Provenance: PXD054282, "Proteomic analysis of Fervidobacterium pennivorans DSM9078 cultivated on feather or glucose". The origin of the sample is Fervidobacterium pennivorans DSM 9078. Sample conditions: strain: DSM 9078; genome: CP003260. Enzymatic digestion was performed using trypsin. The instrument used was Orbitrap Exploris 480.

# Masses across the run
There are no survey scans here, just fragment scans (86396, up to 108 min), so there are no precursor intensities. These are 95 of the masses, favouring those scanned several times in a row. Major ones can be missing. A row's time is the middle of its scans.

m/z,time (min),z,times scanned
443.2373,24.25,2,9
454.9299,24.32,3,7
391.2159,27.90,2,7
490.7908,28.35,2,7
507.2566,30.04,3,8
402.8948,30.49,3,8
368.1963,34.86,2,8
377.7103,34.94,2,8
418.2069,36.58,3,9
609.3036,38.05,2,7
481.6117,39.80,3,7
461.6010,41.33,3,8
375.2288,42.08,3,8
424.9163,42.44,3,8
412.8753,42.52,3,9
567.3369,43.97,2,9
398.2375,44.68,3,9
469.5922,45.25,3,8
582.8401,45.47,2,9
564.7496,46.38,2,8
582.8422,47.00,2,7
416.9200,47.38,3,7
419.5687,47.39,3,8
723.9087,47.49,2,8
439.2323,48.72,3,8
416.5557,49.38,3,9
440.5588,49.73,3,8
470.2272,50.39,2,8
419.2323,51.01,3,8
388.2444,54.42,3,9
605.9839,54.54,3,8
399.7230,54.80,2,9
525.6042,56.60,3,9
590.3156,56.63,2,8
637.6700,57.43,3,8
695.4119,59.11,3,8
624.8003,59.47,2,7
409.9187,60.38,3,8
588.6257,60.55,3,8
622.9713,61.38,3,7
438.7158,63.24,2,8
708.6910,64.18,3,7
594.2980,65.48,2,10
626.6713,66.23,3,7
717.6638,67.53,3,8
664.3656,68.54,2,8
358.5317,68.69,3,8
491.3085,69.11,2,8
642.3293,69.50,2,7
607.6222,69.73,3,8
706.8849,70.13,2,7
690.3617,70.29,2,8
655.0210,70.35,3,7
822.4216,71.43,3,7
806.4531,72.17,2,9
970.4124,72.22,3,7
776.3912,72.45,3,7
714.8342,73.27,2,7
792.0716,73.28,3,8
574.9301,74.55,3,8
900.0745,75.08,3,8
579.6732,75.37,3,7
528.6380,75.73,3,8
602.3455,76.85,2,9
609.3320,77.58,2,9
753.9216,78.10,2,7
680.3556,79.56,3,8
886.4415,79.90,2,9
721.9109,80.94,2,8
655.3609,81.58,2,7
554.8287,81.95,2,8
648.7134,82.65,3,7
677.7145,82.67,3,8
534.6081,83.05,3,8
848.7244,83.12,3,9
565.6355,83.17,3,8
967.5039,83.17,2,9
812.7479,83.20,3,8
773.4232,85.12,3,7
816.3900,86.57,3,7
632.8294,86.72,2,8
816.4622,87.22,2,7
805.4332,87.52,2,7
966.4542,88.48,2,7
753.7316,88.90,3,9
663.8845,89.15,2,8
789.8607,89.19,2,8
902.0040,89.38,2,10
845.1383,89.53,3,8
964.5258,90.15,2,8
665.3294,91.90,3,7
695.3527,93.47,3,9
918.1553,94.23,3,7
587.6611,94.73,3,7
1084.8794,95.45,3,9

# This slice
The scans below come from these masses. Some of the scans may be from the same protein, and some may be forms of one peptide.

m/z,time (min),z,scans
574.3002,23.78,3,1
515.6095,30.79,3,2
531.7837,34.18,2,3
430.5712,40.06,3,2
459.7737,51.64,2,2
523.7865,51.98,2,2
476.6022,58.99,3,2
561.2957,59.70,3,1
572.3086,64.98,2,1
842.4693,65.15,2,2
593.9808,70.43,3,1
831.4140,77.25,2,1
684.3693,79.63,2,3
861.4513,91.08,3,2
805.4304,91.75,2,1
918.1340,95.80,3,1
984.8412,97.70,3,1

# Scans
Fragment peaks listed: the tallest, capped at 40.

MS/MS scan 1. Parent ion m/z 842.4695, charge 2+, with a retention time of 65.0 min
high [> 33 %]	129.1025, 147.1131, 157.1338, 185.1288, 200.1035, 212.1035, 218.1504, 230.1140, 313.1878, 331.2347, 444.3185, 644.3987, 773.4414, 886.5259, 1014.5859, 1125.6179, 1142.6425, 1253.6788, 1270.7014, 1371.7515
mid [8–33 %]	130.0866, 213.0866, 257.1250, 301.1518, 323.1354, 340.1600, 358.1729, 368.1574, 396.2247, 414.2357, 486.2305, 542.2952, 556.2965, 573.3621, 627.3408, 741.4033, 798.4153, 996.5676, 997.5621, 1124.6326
Ions assigned: y1-H2O at 129.1025; y1-NH3 at 130.0866; y1 at 147.1131; a2 at 157.1338; b2 at 185.1288; int. AQ at 200.1035; int. QT-H2O at 212.1035; y2 at 218.1504; int. QT at 230.1140; int. QQ at 257.1250; int. AQT at 301.1518; b3 at 313.1878; y3 at 331.2347; int. QTQ-H2O at 340.1600; int. QTQ at 358.1729; b4-H2O at 396.2247; b4 at 414.2357; y4 at 444.3185; int. QTQQ at 486.2305; b5 at 542.2952; y5 at 573.3621; y11-NH3^2 at 627.3408; y6 at 644.3987; y13-H2O^2 at 741.4033; y7 at 773.4414; b7 at 798.4153; y8 at 886.5259; y9-H2O at 996.5676; y9-NH3 at 997.5621; y9 at 1014.5859; y10-H2O at 1124.6326; y10-NH3 at 1125.6179; y10 at 1142.6425; y11-NH3 at 1253.6788; y11 at 1270.7014; y12 at 1371.7515
Leading candidate: IAQTQQQIEAEILAK [secure]
From: Outer membrane protein (Ferpe_0327, H9UAC5)

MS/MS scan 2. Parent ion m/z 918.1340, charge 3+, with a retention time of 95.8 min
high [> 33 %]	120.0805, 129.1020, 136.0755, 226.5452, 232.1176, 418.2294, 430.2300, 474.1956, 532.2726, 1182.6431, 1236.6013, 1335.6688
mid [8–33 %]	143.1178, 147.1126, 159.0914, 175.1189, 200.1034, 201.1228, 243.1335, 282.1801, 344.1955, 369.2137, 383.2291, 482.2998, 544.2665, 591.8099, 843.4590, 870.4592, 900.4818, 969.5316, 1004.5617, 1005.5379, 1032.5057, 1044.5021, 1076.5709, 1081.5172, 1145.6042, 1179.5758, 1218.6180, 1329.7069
Ions assigned: y1-H2O at 129.1020; imm(Y) at 136.0755; y1 at 147.1126; b2 at 200.1034; y2-NH3 at 201.1228; y10-H2O^2 at 532.2726; y18^2 at 900.4818; b22-NH3^2 at 1081.5172; y11 at 1218.6180
Leading candidate: QATYSSDSIAALGVVAHEIGHAIQDAK [uncertain]; AYLRGETITAPEWC[Carbamidomethyl]VFGQLAIEAR as its M+1 isotope [outside chance]
From: Zn-dependent protease (Ferpe_1612, H9UDS8), if the peptide is right

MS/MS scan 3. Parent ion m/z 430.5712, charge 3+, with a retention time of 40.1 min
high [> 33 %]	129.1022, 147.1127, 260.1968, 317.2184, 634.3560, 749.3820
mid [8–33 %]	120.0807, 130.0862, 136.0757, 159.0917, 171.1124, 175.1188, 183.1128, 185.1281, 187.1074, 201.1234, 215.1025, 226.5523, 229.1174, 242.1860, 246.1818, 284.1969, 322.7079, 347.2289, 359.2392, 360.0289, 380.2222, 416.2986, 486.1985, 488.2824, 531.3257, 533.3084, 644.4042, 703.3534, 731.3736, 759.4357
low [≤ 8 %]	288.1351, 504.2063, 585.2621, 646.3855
Ions assigned: y1 at 175.1188; y3 at 359.2392; y4 at 488.2824; b7 at 703.3534
Leading candidate: SRIGMTGVELAR [probable]
From: Zn-dependent protease (Ferpe_1612, H9UDS8)

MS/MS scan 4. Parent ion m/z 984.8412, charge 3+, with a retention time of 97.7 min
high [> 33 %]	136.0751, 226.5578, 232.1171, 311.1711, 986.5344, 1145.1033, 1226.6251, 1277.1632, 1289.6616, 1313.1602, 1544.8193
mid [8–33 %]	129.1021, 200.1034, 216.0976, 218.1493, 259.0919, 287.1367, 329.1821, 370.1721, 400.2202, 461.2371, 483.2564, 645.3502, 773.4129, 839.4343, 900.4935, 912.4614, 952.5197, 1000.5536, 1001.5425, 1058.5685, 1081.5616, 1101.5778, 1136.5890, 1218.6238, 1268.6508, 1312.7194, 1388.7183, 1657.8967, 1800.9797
Ions assigned: y1-H2O at 129.1021; imm(Y) at 136.0751; int. QA at 200.1034; int. SQ at 216.0976; y2 at 218.1493; int. SQA at 287.1367; b3-H2O at 311.1711; b3 at 329.1821; b4 at 400.2202; y4 at 461.2371; b5-H2O at 483.2564; y6 at 645.3502; y8 at 839.4343; y18^2 at 900.4935; y9 at 952.5197; y20^2 at 1000.5536; y10 at 1081.5616; y22^2 at 1101.5778; y23-NH3^2 at 1136.5890; y23^2 at 1145.1033; y11 at 1218.6238; y24^2 at 1226.6251; y25-NH3^2 at 1268.6508; y25^2 at 1277.1632; y12 at 1289.6616; y13 at 1388.7183; y15 at 1544.8193; y16 at 1657.8967
Leading candidate: LSQATYSSDSIAALGVVAHEIGHAIQDAK [secure]
From: Zn-dependent protease (Ferpe_1612, H9UDS8)

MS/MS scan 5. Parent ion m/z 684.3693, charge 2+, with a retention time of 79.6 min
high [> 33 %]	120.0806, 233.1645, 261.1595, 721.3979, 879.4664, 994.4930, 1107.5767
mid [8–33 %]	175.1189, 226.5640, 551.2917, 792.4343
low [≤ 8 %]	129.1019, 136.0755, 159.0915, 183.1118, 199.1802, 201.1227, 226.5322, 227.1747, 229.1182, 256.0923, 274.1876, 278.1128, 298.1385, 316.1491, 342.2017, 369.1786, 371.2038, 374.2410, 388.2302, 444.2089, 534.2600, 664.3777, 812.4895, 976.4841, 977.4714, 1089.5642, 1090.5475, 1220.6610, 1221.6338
Ions assigned: imm(F) at 120.0806; imm(Y) at 136.0755; y1 at 175.1189; int. IL-CO at 199.1802; int. LD-CO at 201.1227; int. IL at 227.1747; int. LD at 229.1182; a2 at 233.1645; b2 at 261.1595; y2 at 274.1876; int. YN at 278.1128; int. LDS-H2O at 298.1385; int. LDS at 316.1491; int. ILD at 342.2017; y3-NH3 at 371.2038; b3 at 374.2410; y3 at 388.2302; y4 at 551.2917; y5 at 664.3777; y6 at 721.3979; y7 at 792.4343; y8 at 879.4664; y9-H2O at 976.4841; y9-NH3 at 977.4714; y9 at 994.4930; y10-H2O at 1089.5642; y10-NH3 at 1090.5475; y10 at 1107.5767; y11 at 1220.6610
Leading candidate: FILDSAGLYNVR [secure]
From: Zn-dependent protease (Ferpe_1612, H9UDS8)

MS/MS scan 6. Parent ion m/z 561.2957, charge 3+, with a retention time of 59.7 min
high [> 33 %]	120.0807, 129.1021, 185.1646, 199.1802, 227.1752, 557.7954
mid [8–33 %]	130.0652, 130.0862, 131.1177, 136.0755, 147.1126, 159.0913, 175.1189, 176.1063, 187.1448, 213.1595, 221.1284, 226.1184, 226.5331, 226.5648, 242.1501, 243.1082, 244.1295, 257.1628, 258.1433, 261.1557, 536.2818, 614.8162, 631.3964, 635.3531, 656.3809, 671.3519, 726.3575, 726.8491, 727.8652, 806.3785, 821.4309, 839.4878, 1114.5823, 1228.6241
Ions assigned: imm(F) at 120.0807; y1-H2O at 129.1021; y1-NH3 at 130.0862; imm(Y) at 136.0755; y1 at 147.1126; imm(W) at 159.0913; a2 at 185.1646; b2 at 213.1595; y2-H2O at 257.1628; y2-NH3 at 258.1433; y4 at 536.2818; y5 at 635.3531; y11-H2O^2 at 726.3575; y11-NH3^2 at 726.8491; y6 at 821.4309
Leading candidate: VLQNYDKWVNFQK [probable]
From: Outer membrane protein (Ferpe_0327, H9UAC5)

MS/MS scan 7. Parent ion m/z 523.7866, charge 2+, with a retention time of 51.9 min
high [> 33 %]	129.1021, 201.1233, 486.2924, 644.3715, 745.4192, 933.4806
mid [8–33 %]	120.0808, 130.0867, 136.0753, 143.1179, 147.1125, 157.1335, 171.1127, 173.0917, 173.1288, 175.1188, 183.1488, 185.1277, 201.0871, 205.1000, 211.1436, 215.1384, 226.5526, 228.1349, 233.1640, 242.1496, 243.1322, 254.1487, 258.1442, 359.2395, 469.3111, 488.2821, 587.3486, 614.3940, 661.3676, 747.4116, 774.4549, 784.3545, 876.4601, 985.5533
Against scan 3, this peptide measures about 243.13 Da lighter. The peaks in common include scan 3's y1, y3 and y4.
Ions assigned: a2 at 143.1179; int. LA-CO at 157.1335; b2 at 171.1127; y1 at 175.1188; int. LA at 185.1277; int. EL-CO at 215.1384; int. EL at 243.1322; int. TGV at 258.1442; y3 at 359.2395; y4 at 488.2821; y5 at 587.3486; y6 at 644.3715; y7 at 745.4192; y8 at 876.4601; y9 at 933.4806
Leading candidate: IGMTGVELAR [secure]
From: Zn-dependent protease (Ferpe_1612, H9UDS8)

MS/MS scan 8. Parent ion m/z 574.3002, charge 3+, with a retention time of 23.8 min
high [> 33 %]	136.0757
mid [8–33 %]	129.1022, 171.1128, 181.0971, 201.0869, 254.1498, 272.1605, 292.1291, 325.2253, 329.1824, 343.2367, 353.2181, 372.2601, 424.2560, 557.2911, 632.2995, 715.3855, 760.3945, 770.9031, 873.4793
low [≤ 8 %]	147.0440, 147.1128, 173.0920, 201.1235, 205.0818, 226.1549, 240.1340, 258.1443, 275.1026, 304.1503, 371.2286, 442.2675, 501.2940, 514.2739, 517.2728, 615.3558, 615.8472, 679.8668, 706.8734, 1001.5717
Ions assigned: y1-H2O at 129.1022; imm(Y) at 136.0757; y1 at 147.1128; int. AE-CO at 173.0920; int. AE at 201.0869; y2-NH3 at 258.1443; b2-NH3 at 275.1026; b2 at 292.1291; y8^2 at 501.2940; y4 at 517.2728; y5 at 632.2995; y11^2 at 679.8668; y12-NH3^2 at 706.8734; y12^2 at 715.3855; y6 at 760.3945; y13-NH3^2 at 770.9031; y7 at 873.4793; y8 at 1001.5717
Leading candidate: YQAELDKIKDQNQK [secure]
From: Outer membrane protein (Ferpe_0327, H9UAC5)

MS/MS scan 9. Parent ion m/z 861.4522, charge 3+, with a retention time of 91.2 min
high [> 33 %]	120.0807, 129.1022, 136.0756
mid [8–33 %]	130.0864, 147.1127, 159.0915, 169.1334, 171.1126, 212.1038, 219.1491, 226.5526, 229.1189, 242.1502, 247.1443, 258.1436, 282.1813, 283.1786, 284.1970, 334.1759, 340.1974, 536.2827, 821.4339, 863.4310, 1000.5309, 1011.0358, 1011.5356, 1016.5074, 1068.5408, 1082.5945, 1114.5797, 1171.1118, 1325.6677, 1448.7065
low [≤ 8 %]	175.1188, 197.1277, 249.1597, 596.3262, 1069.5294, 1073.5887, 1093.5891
Compared with scan 6, this peptide measures about 900.47 Da heavier. Shared peaks include that scan's y1, y4 and y6.
Ions assigned: imm(F) at 120.0807; y1-H2O at 129.1022; y1-NH3 at 130.0864; imm(Y) at 136.0756; y1 at 147.1127; imm(W) at 159.0915; b2 at 171.1126; int. PN at 212.1038; int. ID at 229.1189; int. LQ at 242.1502; y2-NH3 at 258.1436; b3 at 334.1759; int. PNK at 340.1974; y4 at 536.2827; y6 at 821.4339; y16^2 at 1011.0358; y16^2+i at 1011.5356; y17^2 at 1068.5408
Leading candidate: LGYIDPNKVLQNYDKWVNFQK [probable]
From: Outer membrane protein (Ferpe_0327, H9UAC5)

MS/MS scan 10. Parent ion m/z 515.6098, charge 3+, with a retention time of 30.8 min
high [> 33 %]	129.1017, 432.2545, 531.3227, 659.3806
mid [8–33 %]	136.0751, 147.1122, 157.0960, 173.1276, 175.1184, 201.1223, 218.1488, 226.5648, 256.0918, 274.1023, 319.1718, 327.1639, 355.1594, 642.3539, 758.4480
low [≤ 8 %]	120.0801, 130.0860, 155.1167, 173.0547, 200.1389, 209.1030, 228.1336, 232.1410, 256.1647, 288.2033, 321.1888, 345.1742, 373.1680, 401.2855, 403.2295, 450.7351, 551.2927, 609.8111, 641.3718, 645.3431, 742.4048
Ions assigned: a2 at 129.1017; y1-NH3 at 130.0860; y1 at 147.1122; b2 at 157.0960; y2-H2O at 200.1389; y2-NH3 at 201.1223; y2 at 218.1488; b3 at 256.1647; b9^2 at 450.7351; y11^2 at 609.8111
Leading candidate: GVVAHEIGHAIQDAK [probable]
From: Zn-dependent protease (Ferpe_1612, H9UDS8)

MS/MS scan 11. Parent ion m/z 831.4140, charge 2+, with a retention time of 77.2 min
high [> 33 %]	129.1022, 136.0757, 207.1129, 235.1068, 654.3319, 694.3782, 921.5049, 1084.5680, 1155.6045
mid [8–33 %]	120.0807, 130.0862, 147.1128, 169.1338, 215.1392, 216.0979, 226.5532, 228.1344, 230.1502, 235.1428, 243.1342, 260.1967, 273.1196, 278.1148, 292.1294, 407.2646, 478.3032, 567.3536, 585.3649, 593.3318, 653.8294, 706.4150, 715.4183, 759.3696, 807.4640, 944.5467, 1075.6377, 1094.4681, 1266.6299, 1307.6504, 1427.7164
Ions assigned: imm(F) at 120.0807; y1-H2O at 129.1022; y1-NH3 at 130.0862; imm(Y) at 136.0757; y1 at 147.1128; a2 at 207.1129; int. IT at 215.1392; int. SQ at 216.0979; int. NI at 228.1344; b2 at 235.1068; y2 at 260.1967; int. GSQ at 273.1196; int. YN at 278.1148; b3 at 292.1294; y3 at 407.2646; y4 at 478.3032; y5 at 593.3318; y6 at 694.3782; y7 at 807.4640; y8 at 921.5049; y9 at 1084.5680; y10 at 1155.6045; y11-NH3 at 1266.6299; y13 at 1427.7164
Leading candidate: AYGSQAYNITDAFIK [secure]
From: Outer membrane protein (Ferpe_0327, H9UAC5)

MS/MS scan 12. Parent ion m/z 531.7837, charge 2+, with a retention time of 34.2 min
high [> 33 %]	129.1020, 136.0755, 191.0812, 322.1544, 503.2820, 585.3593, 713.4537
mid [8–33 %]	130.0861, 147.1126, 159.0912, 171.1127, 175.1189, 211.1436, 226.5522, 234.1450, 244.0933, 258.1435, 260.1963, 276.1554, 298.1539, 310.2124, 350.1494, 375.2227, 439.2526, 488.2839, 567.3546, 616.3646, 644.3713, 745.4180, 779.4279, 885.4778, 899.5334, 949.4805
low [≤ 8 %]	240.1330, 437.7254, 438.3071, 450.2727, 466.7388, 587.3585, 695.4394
Relative to scan 7, this peptide measures about 15.99 Da heavier. Shared peaks include scan 7's b2, y1, y4, y5, y6 and y7. Moved by the same mass: that scan's y9 to 949.4805.
Ions assigned: b2 at 171.1127; y1 at 175.1189; y8-H2O^2 at 437.7254; y4 at 488.2839; y5 at 587.3585; y6 at 644.3713; y7 at 745.4180; y9-CH4SO at 885.4778; y9 at 949.4805
Leading candidate: IGM[Oxidation]TGVELAR [probable]
From: Zn-dependent protease (Ferpe_1612, H9UDS8)

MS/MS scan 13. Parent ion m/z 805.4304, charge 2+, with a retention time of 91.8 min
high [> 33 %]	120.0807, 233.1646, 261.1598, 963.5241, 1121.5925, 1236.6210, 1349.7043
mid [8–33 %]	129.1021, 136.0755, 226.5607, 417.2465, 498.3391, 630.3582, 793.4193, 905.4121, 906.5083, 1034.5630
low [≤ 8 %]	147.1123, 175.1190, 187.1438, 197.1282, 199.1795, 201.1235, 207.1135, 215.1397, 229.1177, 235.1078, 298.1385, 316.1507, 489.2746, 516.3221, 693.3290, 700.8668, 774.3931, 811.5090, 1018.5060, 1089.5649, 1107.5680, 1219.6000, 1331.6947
Compared with scan 5, the neutral mass is about 242.12 Da heavier. The peaks in common include that scan's b2. Shifted by that mass: that scan's y1 to 417.2465 (y3 here), y3 to 630.3582 (y5 here), y4 to 793.4193 (y6 here), y5 to 906.5083 (y7 here), y6 to 963.5241 (y8 here).
Ions assigned: imm(F) at 120.0807; imm(Y) at 136.0755; int. LD-CO at 201.1235; int. LD at 229.1177; a2 at 233.1646; b2 at 261.1598; int. LDS-H2O at 298.1385; int. LDS at 316.1507; y3 at 417.2465; b4 at 489.2746; y5 at 630.3582; y6 at 793.4193; y7 at 906.5083; y8 at 963.5241; y9 at 1034.5630; y10 at 1121.5925; y11-NH3 at 1219.6000; y11 at 1236.6210; b12-H2O at 1331.6947; b12 at 1349.7043
Leading candidate: FILDSAGLYNVRIE [secure]
From: Zn-dependent protease (Ferpe_1612, H9UDS8)

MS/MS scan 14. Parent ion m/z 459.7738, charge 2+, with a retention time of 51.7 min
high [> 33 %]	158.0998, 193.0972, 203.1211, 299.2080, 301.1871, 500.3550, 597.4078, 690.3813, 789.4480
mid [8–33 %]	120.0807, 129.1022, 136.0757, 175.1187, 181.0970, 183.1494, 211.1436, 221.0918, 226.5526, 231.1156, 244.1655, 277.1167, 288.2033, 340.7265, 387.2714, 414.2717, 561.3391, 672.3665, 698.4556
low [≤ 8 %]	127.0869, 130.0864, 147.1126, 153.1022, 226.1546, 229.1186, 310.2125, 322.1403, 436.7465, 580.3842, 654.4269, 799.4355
Ions assigned: imm(Y) at 136.0757; y1 at 175.1187; int. PL-CO at 183.1494; a2 at 193.0972; int. PL at 211.1436; b2 at 221.0918; y2 at 288.2033; y5^2 at 299.2080; int. PLV at 310.2125; b3 at 322.1403; y6-H2O^2 at 340.7265; y3 at 387.2714; y4 at 500.3550; y5-NH3 at 580.3842; y5 at 597.4078; y6 at 698.4556
Leading candidate: GYTPLVIR [probable]
From: Zn-dependent protease (Ferpe_1612, H9UDS8)
Likely also present: MVEFIGPK (2+), giving y1 at 147.1126; b2 at 231.1156; y2 at 244.1655; y3 at 301.1871; y4 at 414.2717; y5 at 561.3391; y6 at 690.3813; y7 at 789.4480

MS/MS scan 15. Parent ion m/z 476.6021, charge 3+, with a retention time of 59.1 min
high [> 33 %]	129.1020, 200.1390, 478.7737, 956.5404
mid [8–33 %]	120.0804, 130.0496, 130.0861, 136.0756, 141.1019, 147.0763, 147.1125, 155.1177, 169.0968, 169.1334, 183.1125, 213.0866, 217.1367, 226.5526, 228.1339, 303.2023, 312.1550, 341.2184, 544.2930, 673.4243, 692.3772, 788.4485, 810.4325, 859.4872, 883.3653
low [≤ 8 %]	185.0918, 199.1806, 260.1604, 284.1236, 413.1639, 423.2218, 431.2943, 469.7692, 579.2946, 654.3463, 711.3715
Ions assigned: y1-H2O at 129.1020; y1-NH3 at 130.0861; int. PA-CO at 141.1019; y1 at 147.1125; int. PA at 169.0968; a2 at 200.1390; b2 at 228.1339; int. PAD at 284.1236; y3 at 303.2023; b3 at 341.2184; int. PADE at 413.1639; y4 at 431.2943; y9-H2O^2 at 469.7692; y9^2 at 478.7737; y10^2 at 544.2930; int. PADELK at 654.3463; y6 at 673.4243; y7 at 788.4485; y8 at 859.4872; y9 at 956.5404
Leading candidate: NLLMPADELKGVK [secure]
From: Zn-dependent protease (Ferpe_1612, H9UDS8)

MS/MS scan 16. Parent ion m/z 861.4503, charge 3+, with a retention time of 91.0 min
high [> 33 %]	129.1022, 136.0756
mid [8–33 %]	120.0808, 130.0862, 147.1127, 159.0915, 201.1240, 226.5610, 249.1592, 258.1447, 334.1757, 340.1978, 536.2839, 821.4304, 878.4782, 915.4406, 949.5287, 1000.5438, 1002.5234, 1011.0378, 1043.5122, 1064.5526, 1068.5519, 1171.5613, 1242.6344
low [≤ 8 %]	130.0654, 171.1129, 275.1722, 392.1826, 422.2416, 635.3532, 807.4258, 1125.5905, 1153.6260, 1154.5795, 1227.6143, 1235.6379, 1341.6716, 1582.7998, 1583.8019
Same precursor as scan 9 and at about the same time. Shared peaks include that scan's b2, b3, y1, y4, y6, y16^2 and y17^2.
Ions assigned: imm(F) at 120.0808; y1-H2O at 129.1022; y1-NH3 at 130.0862; imm(Y) at 136.0756; y1 at 147.1127; imm(W) at 159.0915; b2 at 171.1129; y2-NH3 at 258.1447; y2 at 275.1722; b3 at 334.1757; int. PNK at 340.1978; int. YID at 392.1826; y3 at 422.2416; y4 at 536.2839; y5 at 635.3532; y6 at 821.4304; y7 at 949.5287; b9 at 1000.5438; y16-NH3^2 at 1002.5234; y16^2 at 1011.0378; y8 at 1064.5526; y17^2 at 1068.5519; b19^2 at 1154.5795; y9 at 1227.6143; y10 at 1341.6716; y12 at 1582.7998; y12+i at 1583.8019
Leading candidate: LGYIDPNKVLQNYDKWVNFQK [secure]
From: Outer membrane protein (Ferpe_0327, H9UAC5)

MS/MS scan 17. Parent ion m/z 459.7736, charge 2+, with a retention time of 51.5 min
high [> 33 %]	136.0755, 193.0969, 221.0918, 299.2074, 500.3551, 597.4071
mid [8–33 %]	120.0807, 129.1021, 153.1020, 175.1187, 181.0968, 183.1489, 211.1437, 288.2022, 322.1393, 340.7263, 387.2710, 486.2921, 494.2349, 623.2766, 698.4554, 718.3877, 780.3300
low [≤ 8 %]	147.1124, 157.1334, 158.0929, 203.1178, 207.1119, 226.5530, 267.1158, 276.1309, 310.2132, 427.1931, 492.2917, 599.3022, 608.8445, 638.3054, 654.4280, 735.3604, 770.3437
The same precursor as scan 14 and at about the same time. Recurring here: that scan's b3, y1, y2, y3, y4, y5, y5^2 and y6.
Ions assigned: imm(Y) at 136.0755; y1-NH3 at 158.0929; y1 at 175.1187; int. PL-CO at 183.1489; a2 at 193.0969; int. PL at 211.1437; b2 at 221.0918; y2 at 288.2022; y5^2 at 299.2074; int. PLV at 310.2132; b3 at 322.1393; y6-H2O^2 at 340.7263; y3 at 387.2710; y4 at 500.3551; y5 at 597.4071; y6 at 698.4554
Leading candidate: GYTPLVIR [probable]
From: Zn-dependent protease (Ferpe_1612, H9UDS8)

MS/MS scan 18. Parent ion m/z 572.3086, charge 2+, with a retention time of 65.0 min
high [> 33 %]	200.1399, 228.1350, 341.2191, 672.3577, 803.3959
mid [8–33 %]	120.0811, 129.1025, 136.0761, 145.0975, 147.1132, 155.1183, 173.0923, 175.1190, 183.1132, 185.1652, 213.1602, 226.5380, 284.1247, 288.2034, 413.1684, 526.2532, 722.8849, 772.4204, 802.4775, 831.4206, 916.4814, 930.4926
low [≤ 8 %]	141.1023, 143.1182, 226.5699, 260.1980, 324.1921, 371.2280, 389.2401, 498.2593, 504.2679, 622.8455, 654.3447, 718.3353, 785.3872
Against scan 15, the neutral mass is about 284.18 Da lighter. Recurring here: scan 15's b2, b3 and y1. Shifted by that mass: that scan's y6 to 389.2401 (y3 here), y7 to 504.2679 (y4 here), y9 to 672.3577 (y6 here).
Ions assigned: y1-H2O at 129.1025; y1 at 147.1132; a2 at 200.1399; b2 at 228.1350; y2 at 260.1980; int. PAD at 284.1247; b3-NH3 at 324.1921; b3 at 341.2191; y3-H2O at 371.2280; y3 at 389.2401; int. PADE at 413.1684; y4 at 504.2679; int. PADEL at 526.2532; y6-H2O at 654.3447; y6 at 672.3577; y7-H2O at 785.3872; y7 at 803.3959; y8 at 916.4814
Leading candidate: NLLMPADELK [secure]
From: Zn-dependent protease (Ferpe_1612, H9UDS8)

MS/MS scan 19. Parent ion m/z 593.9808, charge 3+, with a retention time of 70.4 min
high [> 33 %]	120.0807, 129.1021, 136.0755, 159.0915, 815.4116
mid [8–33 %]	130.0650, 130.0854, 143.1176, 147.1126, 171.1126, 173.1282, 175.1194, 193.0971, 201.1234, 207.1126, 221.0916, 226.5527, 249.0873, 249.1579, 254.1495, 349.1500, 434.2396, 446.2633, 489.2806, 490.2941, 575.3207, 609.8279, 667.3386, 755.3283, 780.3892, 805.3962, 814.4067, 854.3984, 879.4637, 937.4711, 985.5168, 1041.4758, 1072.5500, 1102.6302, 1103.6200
Against scan 16, the neutral mass is about 802.41 Da lighter. The peaks in common include that scan's b2 and y1. Moved by the same mass, divided by the ion's charge: scan 16's y12 to 780.3892 (y6 here), y16^2 to 609.8279 (y10^2 here), y17^2 to 667.3386 (y11^2 here).
Ions assigned: y1-H2O at 129.1021; y1-NH3 at 130.0854; imm(Y) at 136.0755; a2 at 143.1176; y1 at 147.1126; b2 at 171.1126; y10^2 at 609.8279; y11^2 at 667.3386; y6 at 780.3892; y7 at 879.4637
Leading candidate: LGYIDPNKVLQNYDK [probable]
From: Outer membrane protein (Ferpe_0327, H9UAC5)

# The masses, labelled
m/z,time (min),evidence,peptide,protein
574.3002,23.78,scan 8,YQAELDKIKDQNQK,Outer membrane protein (H9UAC5)
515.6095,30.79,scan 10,GVVAHEIGHAIQDAK,Zn-dependent protease (H9UDS8)
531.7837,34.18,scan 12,IGM[Oxidation]TGVELAR,Zn-dependent protease (H9UDS8)
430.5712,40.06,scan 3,SRIGMTGVELAR,Zn-dependent protease (H9UDS8)
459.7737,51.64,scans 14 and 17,GYTPLVIR,Zn-dependent protease (H9UDS8)
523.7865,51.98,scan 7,IGMTGVELAR,Zn-dependent protease (H9UDS8)
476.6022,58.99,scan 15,NLLMPADELKGVK,Zn-dependent protease (H9UDS8)
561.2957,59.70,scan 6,VLQNYDKWVNFQK,Outer membrane protein (H9UAC5)
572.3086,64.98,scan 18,NLLMPADELK,Zn-dependent protease (H9UDS8)
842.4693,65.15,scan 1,IAQTQQQIEAEILAK,Outer membrane protein (H9UAC5)
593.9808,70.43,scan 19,LGYIDPNKVLQNYDK,Outer membrane protein (H9UAC5)
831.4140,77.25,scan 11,AYGSQAYNITDAFIK,Outer membrane protein (H9UAC5)
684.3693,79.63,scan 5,FILDSAGLYNVR,Zn-dependent protease (H9UDS8)
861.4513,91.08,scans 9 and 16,LGYIDPNKVLQNYDKWVNFQK,Outer membrane protein (H9UAC5)
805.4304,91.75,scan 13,FILDSAGLYNVRIE,Zn-dependent protease (H9UDS8)
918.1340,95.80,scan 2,QATYSSDSIAALGVVAHEIGHAIQDAK (only a guess),"Zn-dependent protease (H9UDS8), if the peptide is right"
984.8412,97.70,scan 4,LSQATYSSDSIAALGVVAHEIGHAIQDAK,Zn-dependent protease (H9UDS8)

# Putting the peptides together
- Scans 1, 6, 8, 9, 11, 16 and 19: 6 peptides of Outer membrane protein (Ferpe_0327, H9UAC5). These scans cover residues 32-52, 61-74, 89-103 and 123-137 of its 144 residues.
- Scans 3, 4, 5, 7, 10, 12, 13, 14, 15, 17 and 18: 9 peptides of Zn-dependent protease (Ferpe_1612, H9UDS8). These scans cover residues 37-62, 81-117 and 182-194 of its 225 residues. Scan 2 may belong here too.